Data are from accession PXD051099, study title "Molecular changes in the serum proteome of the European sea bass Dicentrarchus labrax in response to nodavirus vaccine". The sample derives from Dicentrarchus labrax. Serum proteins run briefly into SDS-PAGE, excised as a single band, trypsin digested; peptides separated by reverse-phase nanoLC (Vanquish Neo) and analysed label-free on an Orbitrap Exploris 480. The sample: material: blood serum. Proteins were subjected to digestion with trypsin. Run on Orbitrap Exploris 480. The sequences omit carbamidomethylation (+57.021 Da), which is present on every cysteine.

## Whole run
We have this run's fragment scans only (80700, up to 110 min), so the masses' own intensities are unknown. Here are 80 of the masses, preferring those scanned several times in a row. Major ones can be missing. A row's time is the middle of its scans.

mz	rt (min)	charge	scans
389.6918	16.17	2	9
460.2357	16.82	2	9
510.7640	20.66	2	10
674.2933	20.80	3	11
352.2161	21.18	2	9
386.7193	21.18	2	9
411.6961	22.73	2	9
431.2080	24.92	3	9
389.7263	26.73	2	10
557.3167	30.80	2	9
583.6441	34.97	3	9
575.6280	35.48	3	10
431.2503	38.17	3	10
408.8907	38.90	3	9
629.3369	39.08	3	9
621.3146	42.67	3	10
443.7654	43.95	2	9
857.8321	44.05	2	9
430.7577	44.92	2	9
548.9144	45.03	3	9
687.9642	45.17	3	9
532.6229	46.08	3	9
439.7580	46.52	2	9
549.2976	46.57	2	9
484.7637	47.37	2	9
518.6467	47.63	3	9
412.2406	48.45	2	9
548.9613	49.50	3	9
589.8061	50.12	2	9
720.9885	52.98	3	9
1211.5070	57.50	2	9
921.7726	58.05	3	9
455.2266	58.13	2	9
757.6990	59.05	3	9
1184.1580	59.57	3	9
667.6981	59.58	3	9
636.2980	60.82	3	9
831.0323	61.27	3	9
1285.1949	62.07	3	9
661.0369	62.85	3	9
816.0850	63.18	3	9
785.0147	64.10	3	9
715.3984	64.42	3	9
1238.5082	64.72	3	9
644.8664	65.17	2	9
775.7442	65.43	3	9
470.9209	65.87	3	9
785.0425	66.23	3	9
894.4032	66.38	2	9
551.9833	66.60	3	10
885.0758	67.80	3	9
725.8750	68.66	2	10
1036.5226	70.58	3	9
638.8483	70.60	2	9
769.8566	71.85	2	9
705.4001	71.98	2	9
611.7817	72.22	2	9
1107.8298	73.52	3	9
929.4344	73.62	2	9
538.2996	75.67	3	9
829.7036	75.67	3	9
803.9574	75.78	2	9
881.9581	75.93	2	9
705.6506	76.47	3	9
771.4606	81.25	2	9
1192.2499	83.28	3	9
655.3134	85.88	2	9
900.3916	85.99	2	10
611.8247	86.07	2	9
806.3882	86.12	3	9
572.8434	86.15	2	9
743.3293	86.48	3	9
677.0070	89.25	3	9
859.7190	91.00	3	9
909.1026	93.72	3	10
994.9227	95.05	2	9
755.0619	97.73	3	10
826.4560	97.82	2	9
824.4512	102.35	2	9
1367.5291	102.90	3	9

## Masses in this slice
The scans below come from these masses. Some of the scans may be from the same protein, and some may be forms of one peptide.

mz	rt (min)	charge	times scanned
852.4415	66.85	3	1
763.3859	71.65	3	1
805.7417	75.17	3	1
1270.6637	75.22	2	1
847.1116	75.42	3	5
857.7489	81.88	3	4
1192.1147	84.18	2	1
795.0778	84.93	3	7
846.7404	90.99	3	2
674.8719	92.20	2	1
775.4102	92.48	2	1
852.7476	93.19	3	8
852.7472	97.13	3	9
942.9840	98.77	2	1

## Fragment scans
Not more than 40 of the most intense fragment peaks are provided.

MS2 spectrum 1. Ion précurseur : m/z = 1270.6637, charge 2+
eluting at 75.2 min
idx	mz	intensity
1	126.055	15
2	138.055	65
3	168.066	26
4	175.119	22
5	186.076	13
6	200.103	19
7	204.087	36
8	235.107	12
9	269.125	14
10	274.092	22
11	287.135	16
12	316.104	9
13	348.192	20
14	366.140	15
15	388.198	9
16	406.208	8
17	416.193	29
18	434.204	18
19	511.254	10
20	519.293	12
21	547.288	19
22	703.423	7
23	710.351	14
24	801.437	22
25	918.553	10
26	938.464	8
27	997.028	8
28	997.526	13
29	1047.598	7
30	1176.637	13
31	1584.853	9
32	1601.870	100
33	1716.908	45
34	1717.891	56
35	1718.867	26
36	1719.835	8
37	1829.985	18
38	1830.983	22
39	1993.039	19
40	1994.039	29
Candidate: AQSFIYIDPTNIEESKTWLKR picked at isotope +1
Posterior probability: 99%
Protein: Alpha-2-macroglobulin (LOC127362165, A0A8P4G730)
Peak identities: y13 at 1601.870 | y14 at 1716.908 | b4-H2O at 416.193 | y16 isotope at 1994.039 | y13++ at 801.437 | y15 isotope at 1830.983 | y1 at 175.119 | internal-SFI at 348.192 | y16 at 1993.039 | b2 at 200.103 | b5 at 547.288 | y15 at 1829.985 | b4 at 434.204 | b3 at 287.135 | b3-H2O at 269.125 | b6 at 710.351 | y9 at 1176.637 | y16++ isotope at 997.526 | a5 at 519.293 | internal-SF at 235.107 | y7 at 918.553 | internal-SFIY at 511.254 | y13-NH3 at 1584.853 | b8 at 938.464 | a4 at 406.208 | y16++ at 997.028 | y8 at 1047.598 | y5 at 703.423

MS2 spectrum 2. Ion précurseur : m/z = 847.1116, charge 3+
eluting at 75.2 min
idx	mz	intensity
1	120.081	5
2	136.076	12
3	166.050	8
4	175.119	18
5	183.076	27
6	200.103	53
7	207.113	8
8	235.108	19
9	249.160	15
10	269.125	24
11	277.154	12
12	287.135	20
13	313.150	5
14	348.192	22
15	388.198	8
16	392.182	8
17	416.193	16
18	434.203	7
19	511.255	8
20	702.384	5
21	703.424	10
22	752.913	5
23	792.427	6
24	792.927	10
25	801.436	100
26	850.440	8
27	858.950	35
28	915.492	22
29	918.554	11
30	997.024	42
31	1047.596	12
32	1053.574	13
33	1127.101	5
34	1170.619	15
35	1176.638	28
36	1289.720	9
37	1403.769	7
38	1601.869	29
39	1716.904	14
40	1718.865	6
Candidate: AQSFIYIDPTNIEESKTWLKR
Posterior probability: 99%
Protein: Alpha-2-macroglobulin (LOC127362165, A0A8P4G730)
Peak identities: y13++ at 801.436 | b2 at 200.103 | y16++ at 997.024 | y14++ at 858.950 | y13 at 1601.869 | y9 at 1176.638 | b2-NH3 at 183.076 | b3-H2O at 269.125 | internal-SFI at 348.192 | y15++ at 915.492 | b3 at 287.135 | internal-SF at 235.108 | y1 at 175.119 | b4-H2O at 416.193 | internal-IY-CO at 249.160 | y19++ at 1170.619 | y14 at 1716.904 | y17++ at 1053.574 | y8 at 1047.596 | imm. Y at 136.076 | internal-IY at 277.154 | y7 at 918.554 | y5 at 703.424 | y13-NH3++ at 792.927 | y10 at 1289.720 | internal-SF-CO at 207.113 | internal-YID at 392.182 | y14-NH3++ at 850.440 | internal-SFIY at 511.255 | y11 at 1403.769 | b4 at 434.203 | y13-H2O++ at 792.427 | internal-PTN at 313.150 | y18++ at 1127.101 | imm. F at 120.081 | y11++ at 702.384 | y12++ at 752.913

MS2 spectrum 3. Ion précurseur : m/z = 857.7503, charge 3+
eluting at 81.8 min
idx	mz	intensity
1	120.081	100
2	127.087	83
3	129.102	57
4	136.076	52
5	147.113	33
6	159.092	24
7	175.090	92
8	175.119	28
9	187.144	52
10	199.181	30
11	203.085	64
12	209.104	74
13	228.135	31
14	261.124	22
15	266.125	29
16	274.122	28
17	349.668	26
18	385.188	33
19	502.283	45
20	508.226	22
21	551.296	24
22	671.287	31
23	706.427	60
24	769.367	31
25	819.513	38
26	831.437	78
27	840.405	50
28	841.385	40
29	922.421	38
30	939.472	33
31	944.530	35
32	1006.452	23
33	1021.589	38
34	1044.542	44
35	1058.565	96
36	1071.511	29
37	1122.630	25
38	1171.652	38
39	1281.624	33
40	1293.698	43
Candidate: HQNGAYSTFGSGAGNTW[Oxidation]LTAFVLR
Posterior probability: 40%
Protein: Alpha-2-macroglobulin (LOC127362165, A0A8P4G730), if the peptide is right
Peak identities: imm. F at 120.081 | y6 at 706.427 | imm. Y at 136.076 | y8-H2O++ at 502.283 | y11 at 1293.698 | y8 at 1021.589 | y7 at 819.513 | b6 at 671.287 | b2 at 266.125 | y1 at 175.119 | y9 at 1122.630 | imm. W at 159.092 | b9 at 1006.452 | b5 at 508.226

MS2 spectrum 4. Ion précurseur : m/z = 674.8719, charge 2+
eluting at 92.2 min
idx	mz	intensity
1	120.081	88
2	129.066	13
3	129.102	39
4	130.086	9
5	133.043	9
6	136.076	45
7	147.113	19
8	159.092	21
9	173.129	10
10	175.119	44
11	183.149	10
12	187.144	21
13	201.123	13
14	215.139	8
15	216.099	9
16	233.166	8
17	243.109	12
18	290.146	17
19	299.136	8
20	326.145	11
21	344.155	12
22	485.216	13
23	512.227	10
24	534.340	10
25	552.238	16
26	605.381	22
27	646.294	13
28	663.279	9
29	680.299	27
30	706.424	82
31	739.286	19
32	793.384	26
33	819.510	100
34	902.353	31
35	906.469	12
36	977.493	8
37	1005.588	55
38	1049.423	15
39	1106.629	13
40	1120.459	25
Candidate: AGNTWLTAFVLR
Posterior probability: 99%
Protein: Alpha-2-macroglobulin (LOC127362165, A0A8P4G730)
Peak identities: y7 at 819.510 | imm. F at 120.081 | y6 at 706.424 | y8 at 1005.588 | y1 at 175.119 | y5 at 605.381 | imm. W at 159.092 | internal-LT-CO at 187.144 | y9 at 1106.629 | b2 at 129.066 | b3 at 243.109 | b4 at 344.155 | b4-H2O at 326.145 | y4 at 534.340 | b5-H2O at 512.227 | internal-NT at 216.099 | internal-LT at 215.139

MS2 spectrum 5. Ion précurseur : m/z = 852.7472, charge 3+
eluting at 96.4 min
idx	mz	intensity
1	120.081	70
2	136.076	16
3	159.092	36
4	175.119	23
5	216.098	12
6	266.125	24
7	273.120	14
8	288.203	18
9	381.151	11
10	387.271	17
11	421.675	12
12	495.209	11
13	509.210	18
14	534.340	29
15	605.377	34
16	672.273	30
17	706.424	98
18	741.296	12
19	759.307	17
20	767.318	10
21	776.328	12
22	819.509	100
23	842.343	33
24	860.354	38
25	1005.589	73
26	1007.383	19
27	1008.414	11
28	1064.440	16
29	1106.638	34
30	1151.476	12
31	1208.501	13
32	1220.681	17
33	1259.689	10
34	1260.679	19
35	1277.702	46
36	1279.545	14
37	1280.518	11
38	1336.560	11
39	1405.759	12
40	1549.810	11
Against scan 4, the neutral mass is about 1207.49 Da heavier. Recurring here: scan 4's y1, y4, y5, y6, y7, y8 and y9. Shifted by that mass: scan 4's b2 to 1336.560 (b14 here).
Candidate: HQN[Deamidated]GAYSTFGSGAGNTWLTAFVLR
Posterior probability: 98%
Protein: Alpha-2-macroglobulin (LOC127362165, A0A8P4G730)
Peak identities: y7 at 819.509 | y6 at 706.424 | y8 at 1005.589 | imm. F at 120.081 | y11 at 1277.702 | b8 at 860.354 | imm. W at 159.092 | y9 at 1106.638 | y5 at 605.377 | b8-H2O at 842.343 | b6 at 672.273 | y4 at 534.340 | b2 at 266.125 | y1 at 175.119 | y11-NH3 at 1260.679 | y2 at 288.203 | b5 at 509.210 | y10 at 1220.681 | y3 at 387.271 | b7 at 759.307 | imm. Y at 136.076 | b10 at 1064.440 | internal-GNT at 273.120 | b13 at 1279.545 | b12 at 1208.501 | b11 at 1151.476 | b8-H2O++ at 421.675 | internal-NT at 216.098 | y13 at 1405.759 | b16++ at 776.328 | b7-H2O at 741.296 | y15 at 1549.810 | b14 at 1336.560 | b9-H2O++ at 495.209 | b3 at 381.151 | b16-H2O++ at 767.318 | y11-H2O at 1259.689

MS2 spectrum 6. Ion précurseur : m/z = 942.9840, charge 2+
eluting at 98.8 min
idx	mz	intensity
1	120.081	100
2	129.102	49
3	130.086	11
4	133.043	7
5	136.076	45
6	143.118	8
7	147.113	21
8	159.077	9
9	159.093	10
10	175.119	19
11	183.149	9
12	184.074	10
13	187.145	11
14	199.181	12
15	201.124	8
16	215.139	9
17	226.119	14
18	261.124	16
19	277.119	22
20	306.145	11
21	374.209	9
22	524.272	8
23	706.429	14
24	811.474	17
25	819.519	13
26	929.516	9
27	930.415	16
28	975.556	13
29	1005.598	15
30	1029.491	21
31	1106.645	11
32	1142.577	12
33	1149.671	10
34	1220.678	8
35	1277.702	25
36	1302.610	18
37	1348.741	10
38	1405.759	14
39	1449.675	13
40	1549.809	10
Relative to scan 4, the neutral mass is about 536.22 Da heavier. Shared peaks include that scan's y1, y6, y7, y8 and y9.
Candidate: STFGSGAGNTWLTAFVLR
Posterior probability: 99%
Protein: Alpha-2-macroglobulin (LOC127362165, A0A8P4G730)
Peak identities: imm. F at 120.081 | y11 at 1277.702 | y1 at 175.119 | y8 at 1005.598 | y6 at 706.429 | y13 at 1405.759 | y7 at 819.519 | internal-TFG at 306.145 | y9 at 1106.645 | imm. W at 159.093 | y15 at 1549.809 | y12 at 1348.741 | y10 at 1220.678

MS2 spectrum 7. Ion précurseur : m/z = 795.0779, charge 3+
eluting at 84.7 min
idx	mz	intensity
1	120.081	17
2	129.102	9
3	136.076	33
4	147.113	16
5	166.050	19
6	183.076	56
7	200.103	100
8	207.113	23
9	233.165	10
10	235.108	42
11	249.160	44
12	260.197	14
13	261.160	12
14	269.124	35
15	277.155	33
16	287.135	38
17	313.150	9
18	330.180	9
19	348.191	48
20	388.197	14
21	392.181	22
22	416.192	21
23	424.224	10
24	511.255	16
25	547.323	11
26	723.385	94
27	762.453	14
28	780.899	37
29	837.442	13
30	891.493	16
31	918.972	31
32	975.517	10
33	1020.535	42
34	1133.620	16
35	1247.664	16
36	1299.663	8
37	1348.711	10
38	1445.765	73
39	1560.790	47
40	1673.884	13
Relative to scan 2, this peptide measures about 156.10 Da lighter. The peaks in common include scan 2's b2 and b3. Moved by the same mass: scan 2's y5 to 547.323 (y4 here), y7 to 762.453 (y6 here), y8 to 891.493 (y7 here), y9 to 1020.535 (y8 here), y10 to 1133.620 (y9 here).
Candidate: AQSFIYIDPTNIEESKTWLK
Posterior probability: 99%
Protein: Alpha-2-macroglobulin (LOC127362165, A0A8P4G730)
Peak identities: b2 at 200.103 | y12++ at 723.385 | y12 at 1445.765 | b2-NH3 at 183.076 | internal-SFI at 348.191 | y13 at 1560.790 | internal-IY-CO at 249.160 | y8 at 1020.535 | internal-SF at 235.108 | b3 at 287.135 | y13++ at 780.899 | b3-H2O at 269.124 | internal-IY at 277.155 | imm. Y at 136.076 | internal-SF-CO at 207.113 | internal-YID at 392.181 | b4-H2O at 416.192 | imm. F at 120.081 | y9 at 1133.620 | y1 at 147.113 | internal-SFIY at 511.255 | y10 at 1247.664 | y7 at 891.493 | y2 at 260.197 | y6 at 762.453 | y14 at 1673.884 | y14++ at 837.442 | internal-FI at 261.160 | y4 at 547.323 | y11 at 1348.711 | internal-FIY at 424.224 | y16++ at 975.517 | internal-FI-CO at 233.165 | y1-H2O at 129.102 | internal-SFI-H2O at 330.180 | internal-PTN at 313.150

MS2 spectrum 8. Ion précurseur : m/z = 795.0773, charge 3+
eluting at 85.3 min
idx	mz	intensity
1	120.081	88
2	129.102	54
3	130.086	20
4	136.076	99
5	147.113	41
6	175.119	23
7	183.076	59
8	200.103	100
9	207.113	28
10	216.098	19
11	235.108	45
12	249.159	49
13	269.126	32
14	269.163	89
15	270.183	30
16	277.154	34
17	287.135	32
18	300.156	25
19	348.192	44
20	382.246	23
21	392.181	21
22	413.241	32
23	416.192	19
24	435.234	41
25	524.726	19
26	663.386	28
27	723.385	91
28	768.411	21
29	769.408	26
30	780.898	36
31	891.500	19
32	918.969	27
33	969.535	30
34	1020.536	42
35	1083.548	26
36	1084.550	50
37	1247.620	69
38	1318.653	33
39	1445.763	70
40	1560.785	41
The same precursor as scan 7. Recurring here: that scan's b3, y1, y7, y8, y12, y12++, y13 and y13++.
Candidate: AQSFIYIDPTNIEESKTWLK
Posterior probability: 90%
Protein: Alpha-2-macroglobulin (LOC127362165, A0A8P4G730)
Peak identities: b2 at 200.103 | imm. Y at 136.076 | y12++ at 723.385 | imm. F at 120.081 | y12 at 1445.763 | b2-NH3 at 183.076 | y1-H2O at 129.102 | internal-IY-CO at 249.159 | internal-SF at 235.108 | internal-SFI at 348.192 | y8 at 1020.536 | y13 at 1560.785 | y1 at 147.113 | y13++ at 780.898 | internal-IY at 277.154 | b3-H2O at 269.126 | b3 at 287.135 | internal-SF-CO at 207.113 | internal-YID at 392.181 | y1-NH3 at 130.086 | b4-H2O at 416.192 | internal-QS at 216.098 | y7 at 891.500

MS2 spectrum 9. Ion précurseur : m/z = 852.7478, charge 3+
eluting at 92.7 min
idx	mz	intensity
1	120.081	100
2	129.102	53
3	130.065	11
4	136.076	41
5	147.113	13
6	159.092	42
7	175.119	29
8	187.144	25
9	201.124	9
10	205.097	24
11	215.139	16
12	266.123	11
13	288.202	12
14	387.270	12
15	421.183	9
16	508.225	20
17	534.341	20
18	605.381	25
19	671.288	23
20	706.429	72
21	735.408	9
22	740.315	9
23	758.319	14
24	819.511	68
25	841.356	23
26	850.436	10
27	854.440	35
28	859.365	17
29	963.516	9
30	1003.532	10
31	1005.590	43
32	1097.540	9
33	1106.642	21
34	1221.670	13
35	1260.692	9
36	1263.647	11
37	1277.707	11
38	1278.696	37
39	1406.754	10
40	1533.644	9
The same precursor as scan 5, but 4 min earlier. A modification may sit on another residue here, which would move the fragments between the two sites. Recurring here: that scan's y2, y3, y4, y5, y6, y7, y8 and y9.
Candidate: HQNGAYSTFGSGAGN[Deamidated]TWLTAFVLR
Posterior probability: 98%
Protein: Alpha-2-macroglobulin (LOC127362165, A0A8P4G730)
Peak identities: imm. F at 120.081 | y6 at 706.429 | y7 at 819.511 | y8 at 1005.590 | imm. W at 159.092 | imm. Y at 136.076 | y11 at 1278.696 | y1 at 175.119 | y5 at 605.381 | internal-LT-CO at 187.144 | internal-FG at 205.097 | b8-H2O at 841.356 | b6 at 671.288 | y9 at 1106.642 | b5 at 508.225 | y4 at 534.341 | b8 at 859.365 | internal-LT at 215.139 | b7 at 758.319 | y10 at 1221.670 | y2 at 288.202 | y3 at 387.270 | b2 at 266.123 | y13 at 1406.754 | b7-H2O at 740.315 | b8-H2O++ at 421.183 | b16-H2O at 1533.644 | y11-H2O at 1260.692

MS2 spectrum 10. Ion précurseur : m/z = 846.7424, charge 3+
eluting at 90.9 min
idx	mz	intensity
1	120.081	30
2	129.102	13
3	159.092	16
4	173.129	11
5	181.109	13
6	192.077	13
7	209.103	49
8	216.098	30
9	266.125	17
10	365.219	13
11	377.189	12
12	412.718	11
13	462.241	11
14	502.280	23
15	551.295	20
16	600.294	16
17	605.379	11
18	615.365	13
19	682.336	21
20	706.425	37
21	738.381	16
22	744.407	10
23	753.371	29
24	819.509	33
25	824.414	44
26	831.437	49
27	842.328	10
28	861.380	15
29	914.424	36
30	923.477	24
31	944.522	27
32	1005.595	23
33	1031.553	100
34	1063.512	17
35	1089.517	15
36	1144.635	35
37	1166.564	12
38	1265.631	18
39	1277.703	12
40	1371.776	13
Candidate: HQN[Ammonia-loss]GAYSTFGSGAGNTWLTAFVLR
Posterior probability: 30%
Protein: Alpha-2-macroglobulin (LOC127362165, A0A8P4G730), if the peptide is right
Peak identities: y6 at 706.425 | y7 at 819.509 | imm. F at 120.081 | internal-SGA at 216.098 | y8 at 1005.595 | b2 at 266.125 | y14-NH3++ at 738.381 | imm. W at 159.092 | y11 at 1277.703 | y5 at 605.379

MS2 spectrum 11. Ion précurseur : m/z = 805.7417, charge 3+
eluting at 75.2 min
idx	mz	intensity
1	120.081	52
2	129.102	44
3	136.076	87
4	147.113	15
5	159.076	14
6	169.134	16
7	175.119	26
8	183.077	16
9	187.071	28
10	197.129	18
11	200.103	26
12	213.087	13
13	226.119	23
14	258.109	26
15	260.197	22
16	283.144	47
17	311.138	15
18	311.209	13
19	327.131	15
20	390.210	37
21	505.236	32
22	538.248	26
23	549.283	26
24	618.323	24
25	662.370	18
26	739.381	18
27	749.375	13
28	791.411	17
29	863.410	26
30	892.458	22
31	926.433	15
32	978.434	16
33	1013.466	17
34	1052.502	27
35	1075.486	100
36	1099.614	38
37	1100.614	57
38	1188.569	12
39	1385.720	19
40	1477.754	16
Candidate: AQSFIYIDPTNIEESKTW[Dioxidation]LK
Posterior probability: 35%
Protein: Alpha-2-macroglobulin (LOC127362165, A0A8P4G730), if the peptide is right
Peak identities: imm. Y at 136.076 | imm. F at 120.081 | y1-H2O at 129.102 | b2 at 200.103 | y2 at 260.197 | y12++ at 739.381 | y12 at 1477.754 | b2-NH3 at 183.077 | y1 at 147.113

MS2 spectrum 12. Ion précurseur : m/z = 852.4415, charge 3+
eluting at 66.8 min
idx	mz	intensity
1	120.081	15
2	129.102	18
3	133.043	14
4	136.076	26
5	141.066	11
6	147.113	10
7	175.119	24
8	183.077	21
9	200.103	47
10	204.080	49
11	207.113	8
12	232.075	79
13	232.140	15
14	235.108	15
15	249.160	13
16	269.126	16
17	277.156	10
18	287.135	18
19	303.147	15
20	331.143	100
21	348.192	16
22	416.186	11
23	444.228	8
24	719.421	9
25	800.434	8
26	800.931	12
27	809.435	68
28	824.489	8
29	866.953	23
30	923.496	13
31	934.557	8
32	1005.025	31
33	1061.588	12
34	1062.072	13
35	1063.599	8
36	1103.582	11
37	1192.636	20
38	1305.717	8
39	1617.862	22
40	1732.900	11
Against scan 2, the neutral mass is about 15.99 Da heavier. The peaks in common include that scan's b2, b3 and y1. Shifted by that mass: scan 2's y5 to 719.421, y7 to 934.557, y8 to 1063.599, y9 to 1192.636, y10 to 1305.717.
Candidate: AQSFIYIDPTNIEESKTW[Oxidation]LKR
Posterior probability: 70%
Protein: Alpha-2-macroglobulin (LOC127362165, A0A8P4G730), if the peptide is right
Peak identities: y13++ at 809.435 | b2 at 200.103 | y16++ at 1005.025 | imm. Y at 136.076 | y1 at 175.119 | y14++ at 866.953 | y13 at 1617.862 | b2-NH3 at 183.077 | y9 at 1192.636 | b3 at 287.135 | internal-SFI at 348.192 | b3-H2O at 269.126 | imm. F at 120.081 | internal-SF at 235.108 | y15++ at 923.496 | internal-IY-CO at 249.160 | y13-NH3++ at 800.931 | y14 at 1732.900 | internal-IY at 277.156 | y5 at 719.421 | y8 at 1063.599 | internal-SF-CO at 207.113 | y10 at 1305.717 | y13-H2O++ at 800.434 | y7 at 934.557

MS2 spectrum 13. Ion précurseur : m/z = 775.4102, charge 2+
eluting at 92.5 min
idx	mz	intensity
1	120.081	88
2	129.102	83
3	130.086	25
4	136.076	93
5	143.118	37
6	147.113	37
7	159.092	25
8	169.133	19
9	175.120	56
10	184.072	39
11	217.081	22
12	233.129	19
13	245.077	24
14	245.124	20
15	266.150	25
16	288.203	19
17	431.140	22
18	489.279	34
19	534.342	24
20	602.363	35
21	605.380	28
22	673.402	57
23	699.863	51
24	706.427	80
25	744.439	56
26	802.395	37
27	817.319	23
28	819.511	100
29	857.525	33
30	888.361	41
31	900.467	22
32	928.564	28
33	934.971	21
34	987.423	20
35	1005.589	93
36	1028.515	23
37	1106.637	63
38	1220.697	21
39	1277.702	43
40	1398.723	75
Compared with scan 4, the neutral mass is about 201.08 Da heavier. The peaks in common include that scan's y1, y4, y5, y6, y7, y8 and y9.
Candidate: GSGAGNTWLTAFVLR
Posterior probability: 99%
Protein: Alpha-2-macroglobulin (LOC127362165, A0A8P4G730)
Peak identities: y7 at 819.511 | y8 at 1005.589 | imm. F at 120.081 | y6 at 706.427 | y9 at 1106.637 | y1 at 175.120 | y11 at 1277.702 | b3-H2O at 184.072 | y5 at 605.380 | imm. W at 159.092 | y4 at 534.342 | y2 at 288.203

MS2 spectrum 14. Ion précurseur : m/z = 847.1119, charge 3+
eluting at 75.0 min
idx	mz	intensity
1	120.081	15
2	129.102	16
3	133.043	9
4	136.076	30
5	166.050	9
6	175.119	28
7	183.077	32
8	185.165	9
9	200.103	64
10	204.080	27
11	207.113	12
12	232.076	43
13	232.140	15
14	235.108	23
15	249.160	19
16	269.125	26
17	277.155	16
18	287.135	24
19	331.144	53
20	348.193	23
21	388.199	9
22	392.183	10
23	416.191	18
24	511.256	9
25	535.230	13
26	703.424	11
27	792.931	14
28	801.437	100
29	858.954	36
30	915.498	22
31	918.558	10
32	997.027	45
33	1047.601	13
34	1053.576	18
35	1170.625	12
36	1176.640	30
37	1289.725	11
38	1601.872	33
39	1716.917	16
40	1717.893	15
The same precursor as scan 2 and at about the same time. Shared peaks include that scan's y13, y13++, y14, y14++, y15++, y16++, y17++ and y19++.
Candidate: AQSFIYIDPTNIEESKTWLKR
Posterior probability: 99%
Protein: Alpha-2-macroglobulin (LOC127362165, A0A8P4G730)
Peak identities: y13++ at 801.437 | b2 at 200.103 | y16++ at 997.027 | y14++ at 858.954 | y13 at 1601.872 | b2-NH3 at 183.077 | imm. Y at 136.076 | y9 at 1176.640 | y1 at 175.119 | b3-H2O at 269.125 | b3 at 287.135 | internal-SFI at 348.193 | internal-SF at 235.108 | y15++ at 915.498 | internal-IY-CO at 249.160 | b4-H2O at 416.191 | y17++ at 1053.576 | y14 at 1716.917 | internal-IY at 277.155 | imm. F at 120.081 | y13-NH3++ at 792.931 | y8 at 1047.601 | internal-SF-CO at 207.113 | y19++ at 1170.625 | y5 at 703.424 | y10 at 1289.725 | y7 at 918.558 | internal-YID at 392.183 | internal-SFIY at 511.256

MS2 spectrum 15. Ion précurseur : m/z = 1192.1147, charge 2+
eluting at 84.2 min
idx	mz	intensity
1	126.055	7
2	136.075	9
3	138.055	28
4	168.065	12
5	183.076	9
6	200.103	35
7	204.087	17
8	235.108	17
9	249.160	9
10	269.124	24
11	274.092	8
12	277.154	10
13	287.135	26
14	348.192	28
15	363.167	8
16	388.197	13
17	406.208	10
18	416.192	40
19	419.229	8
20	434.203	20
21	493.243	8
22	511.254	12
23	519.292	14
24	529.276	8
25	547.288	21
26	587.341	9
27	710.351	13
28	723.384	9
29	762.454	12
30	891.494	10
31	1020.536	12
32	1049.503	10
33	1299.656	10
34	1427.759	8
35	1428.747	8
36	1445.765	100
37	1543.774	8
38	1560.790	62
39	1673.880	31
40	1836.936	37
Same neutral mass as scan 7, in a different charge state. The peaks in common include that scan's b3, y6, y7, y8, y12, y12++, y13 and y14.
Candidate: AQSFIYIDPTNIEESKTWLK
Posterior probability: 99%
Protein: Alpha-2-macroglobulin (LOC127362165, A0A8P4G730)
Peak identities: y12 at 1445.765 | y13 at 1560.790 | b4-H2O at 416.192 | b2 at 200.103 | y14 at 1673.880 | internal-SFI at 348.192 | b3 at 287.135 | b3-H2O at 269.124 | b5 at 547.288 | b4 at 434.203 | internal-SF at 235.108 | a5 at 519.292 | b6 at 710.351 | y8 at 1020.536 | internal-SFIY at 511.254 | y6 at 762.454 | internal-IY at 277.154 | y7 at 891.494 | a4 at 406.208 | internal-IY-CO at 249.160 | y12++ at 723.384 | imm. Y at 136.075 | b2-NH3 at 183.076 | b5-H2O at 529.276 | y12-NH3 at 1428.747 | y12-H2O at 1427.759 | y13-NH3 at 1543.774 | internal-QSF at 363.167

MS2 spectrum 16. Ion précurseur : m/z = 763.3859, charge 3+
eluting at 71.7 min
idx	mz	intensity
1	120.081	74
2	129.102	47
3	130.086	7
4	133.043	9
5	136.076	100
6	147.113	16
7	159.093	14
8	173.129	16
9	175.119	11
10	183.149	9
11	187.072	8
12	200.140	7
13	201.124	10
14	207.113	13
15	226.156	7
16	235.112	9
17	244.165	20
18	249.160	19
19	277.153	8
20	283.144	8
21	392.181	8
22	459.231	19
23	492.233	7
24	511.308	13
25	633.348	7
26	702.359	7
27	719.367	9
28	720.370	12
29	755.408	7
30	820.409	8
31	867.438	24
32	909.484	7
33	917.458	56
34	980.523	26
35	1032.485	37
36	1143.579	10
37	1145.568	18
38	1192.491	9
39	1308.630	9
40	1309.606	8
Candidate: SFAKAQSFIYIDPTNIEESK
Posterior probability: 99%
Protein: Alpha-2-macroglobulin (LOC127362165, A0A8P4G730)
Peak identities: imm. Y at 136.076 | imm. F at 120.081 | y8 at 917.458 | y1-H2O at 129.102 | y9 at 1032.485 | b9 at 980.523 | b8 at 867.438 | internal-IY-CO at 249.160 | y8++ at 459.231 | y10 at 1145.568 | y1 at 147.113 | a2 at 207.113 | b7 at 720.370 | b10 at 1143.579 | y11 at 1308.630 | y6 at 719.367 | b2 at 235.112 | y7 at 820.409 | internal-YID at 392.181 | internal-IY at 277.153 | y1-NH3 at 130.086 | b6 at 633.348 | internal-AK at 200.140 | b7-H2O at 702.359 | y4 at 492.233

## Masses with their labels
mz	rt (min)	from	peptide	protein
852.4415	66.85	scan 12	AQSFIYIDPTNIEESKTW[Oxidation]LKR (uncertain)	Alpha-2-macroglobulin (A0A8P4G730), if the peptide is right
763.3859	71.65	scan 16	SFAKAQSFIYIDPTNIEESK	Alpha-2-macroglobulin (A0A8P4G730)
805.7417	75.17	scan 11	AQSFIYIDPTNIEESKTW[Dioxidation]LK (only a guess)	Alpha-2-macroglobulin (A0A8P4G730), if the peptide is right
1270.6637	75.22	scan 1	AQSFIYIDPTNIEESKTWLKR picked at isotope +1	Alpha-2-macroglobulin (A0A8P4G730)
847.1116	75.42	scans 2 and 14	AQSFIYIDPTNIEESKTWLKR	Alpha-2-macroglobulin (A0A8P4G730)
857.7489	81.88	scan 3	HQNGAYSTFGSGAGNTW[Oxidation]LTAFVLR (only a guess)	Alpha-2-macroglobulin (A0A8P4G730), if the peptide is right
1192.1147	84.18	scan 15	AQSFIYIDPTNIEESKTWLK	Alpha-2-macroglobulin (A0A8P4G730)
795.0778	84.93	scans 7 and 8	AQSFIYIDPTNIEESKTWLK	Alpha-2-macroglobulin (A0A8P4G730)
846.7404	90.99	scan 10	HQN[Ammonia-loss]GAYSTFGSGAGNTWLTAFVLR (only a guess)	Alpha-2-macroglobulin (A0A8P4G730), if the peptide is right
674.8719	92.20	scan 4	AGNTWLTAFVLR	Alpha-2-macroglobulin (A0A8P4G730)
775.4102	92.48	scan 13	GSGAGNTWLTAFVLR	Alpha-2-macroglobulin (A0A8P4G730)
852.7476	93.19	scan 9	HQNGAYSTFGSGAGN[Deamidated]TWLTAFVLR	Alpha-2-macroglobulin (A0A8P4G730)
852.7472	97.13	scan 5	HQN[Deamidated]GAYSTFGSGAGNTWLTAFVLR	Alpha-2-macroglobulin (A0A8P4G730)
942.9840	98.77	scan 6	STFGSGAGNTWLTAFVLR	Alpha-2-macroglobulin (A0A8P4G730)

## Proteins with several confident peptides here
- Scans 1, 2, 4, 5, 6, 7, 8, 9, 13, 14, 15 and 16: 7 peptides of Alpha-2-macroglobulin (LOC127362165, A0A8P4G730). These scans cover residues 1034-1082 of its 1460 residues. Scans 3, 10, 11 and 12 may belong here too.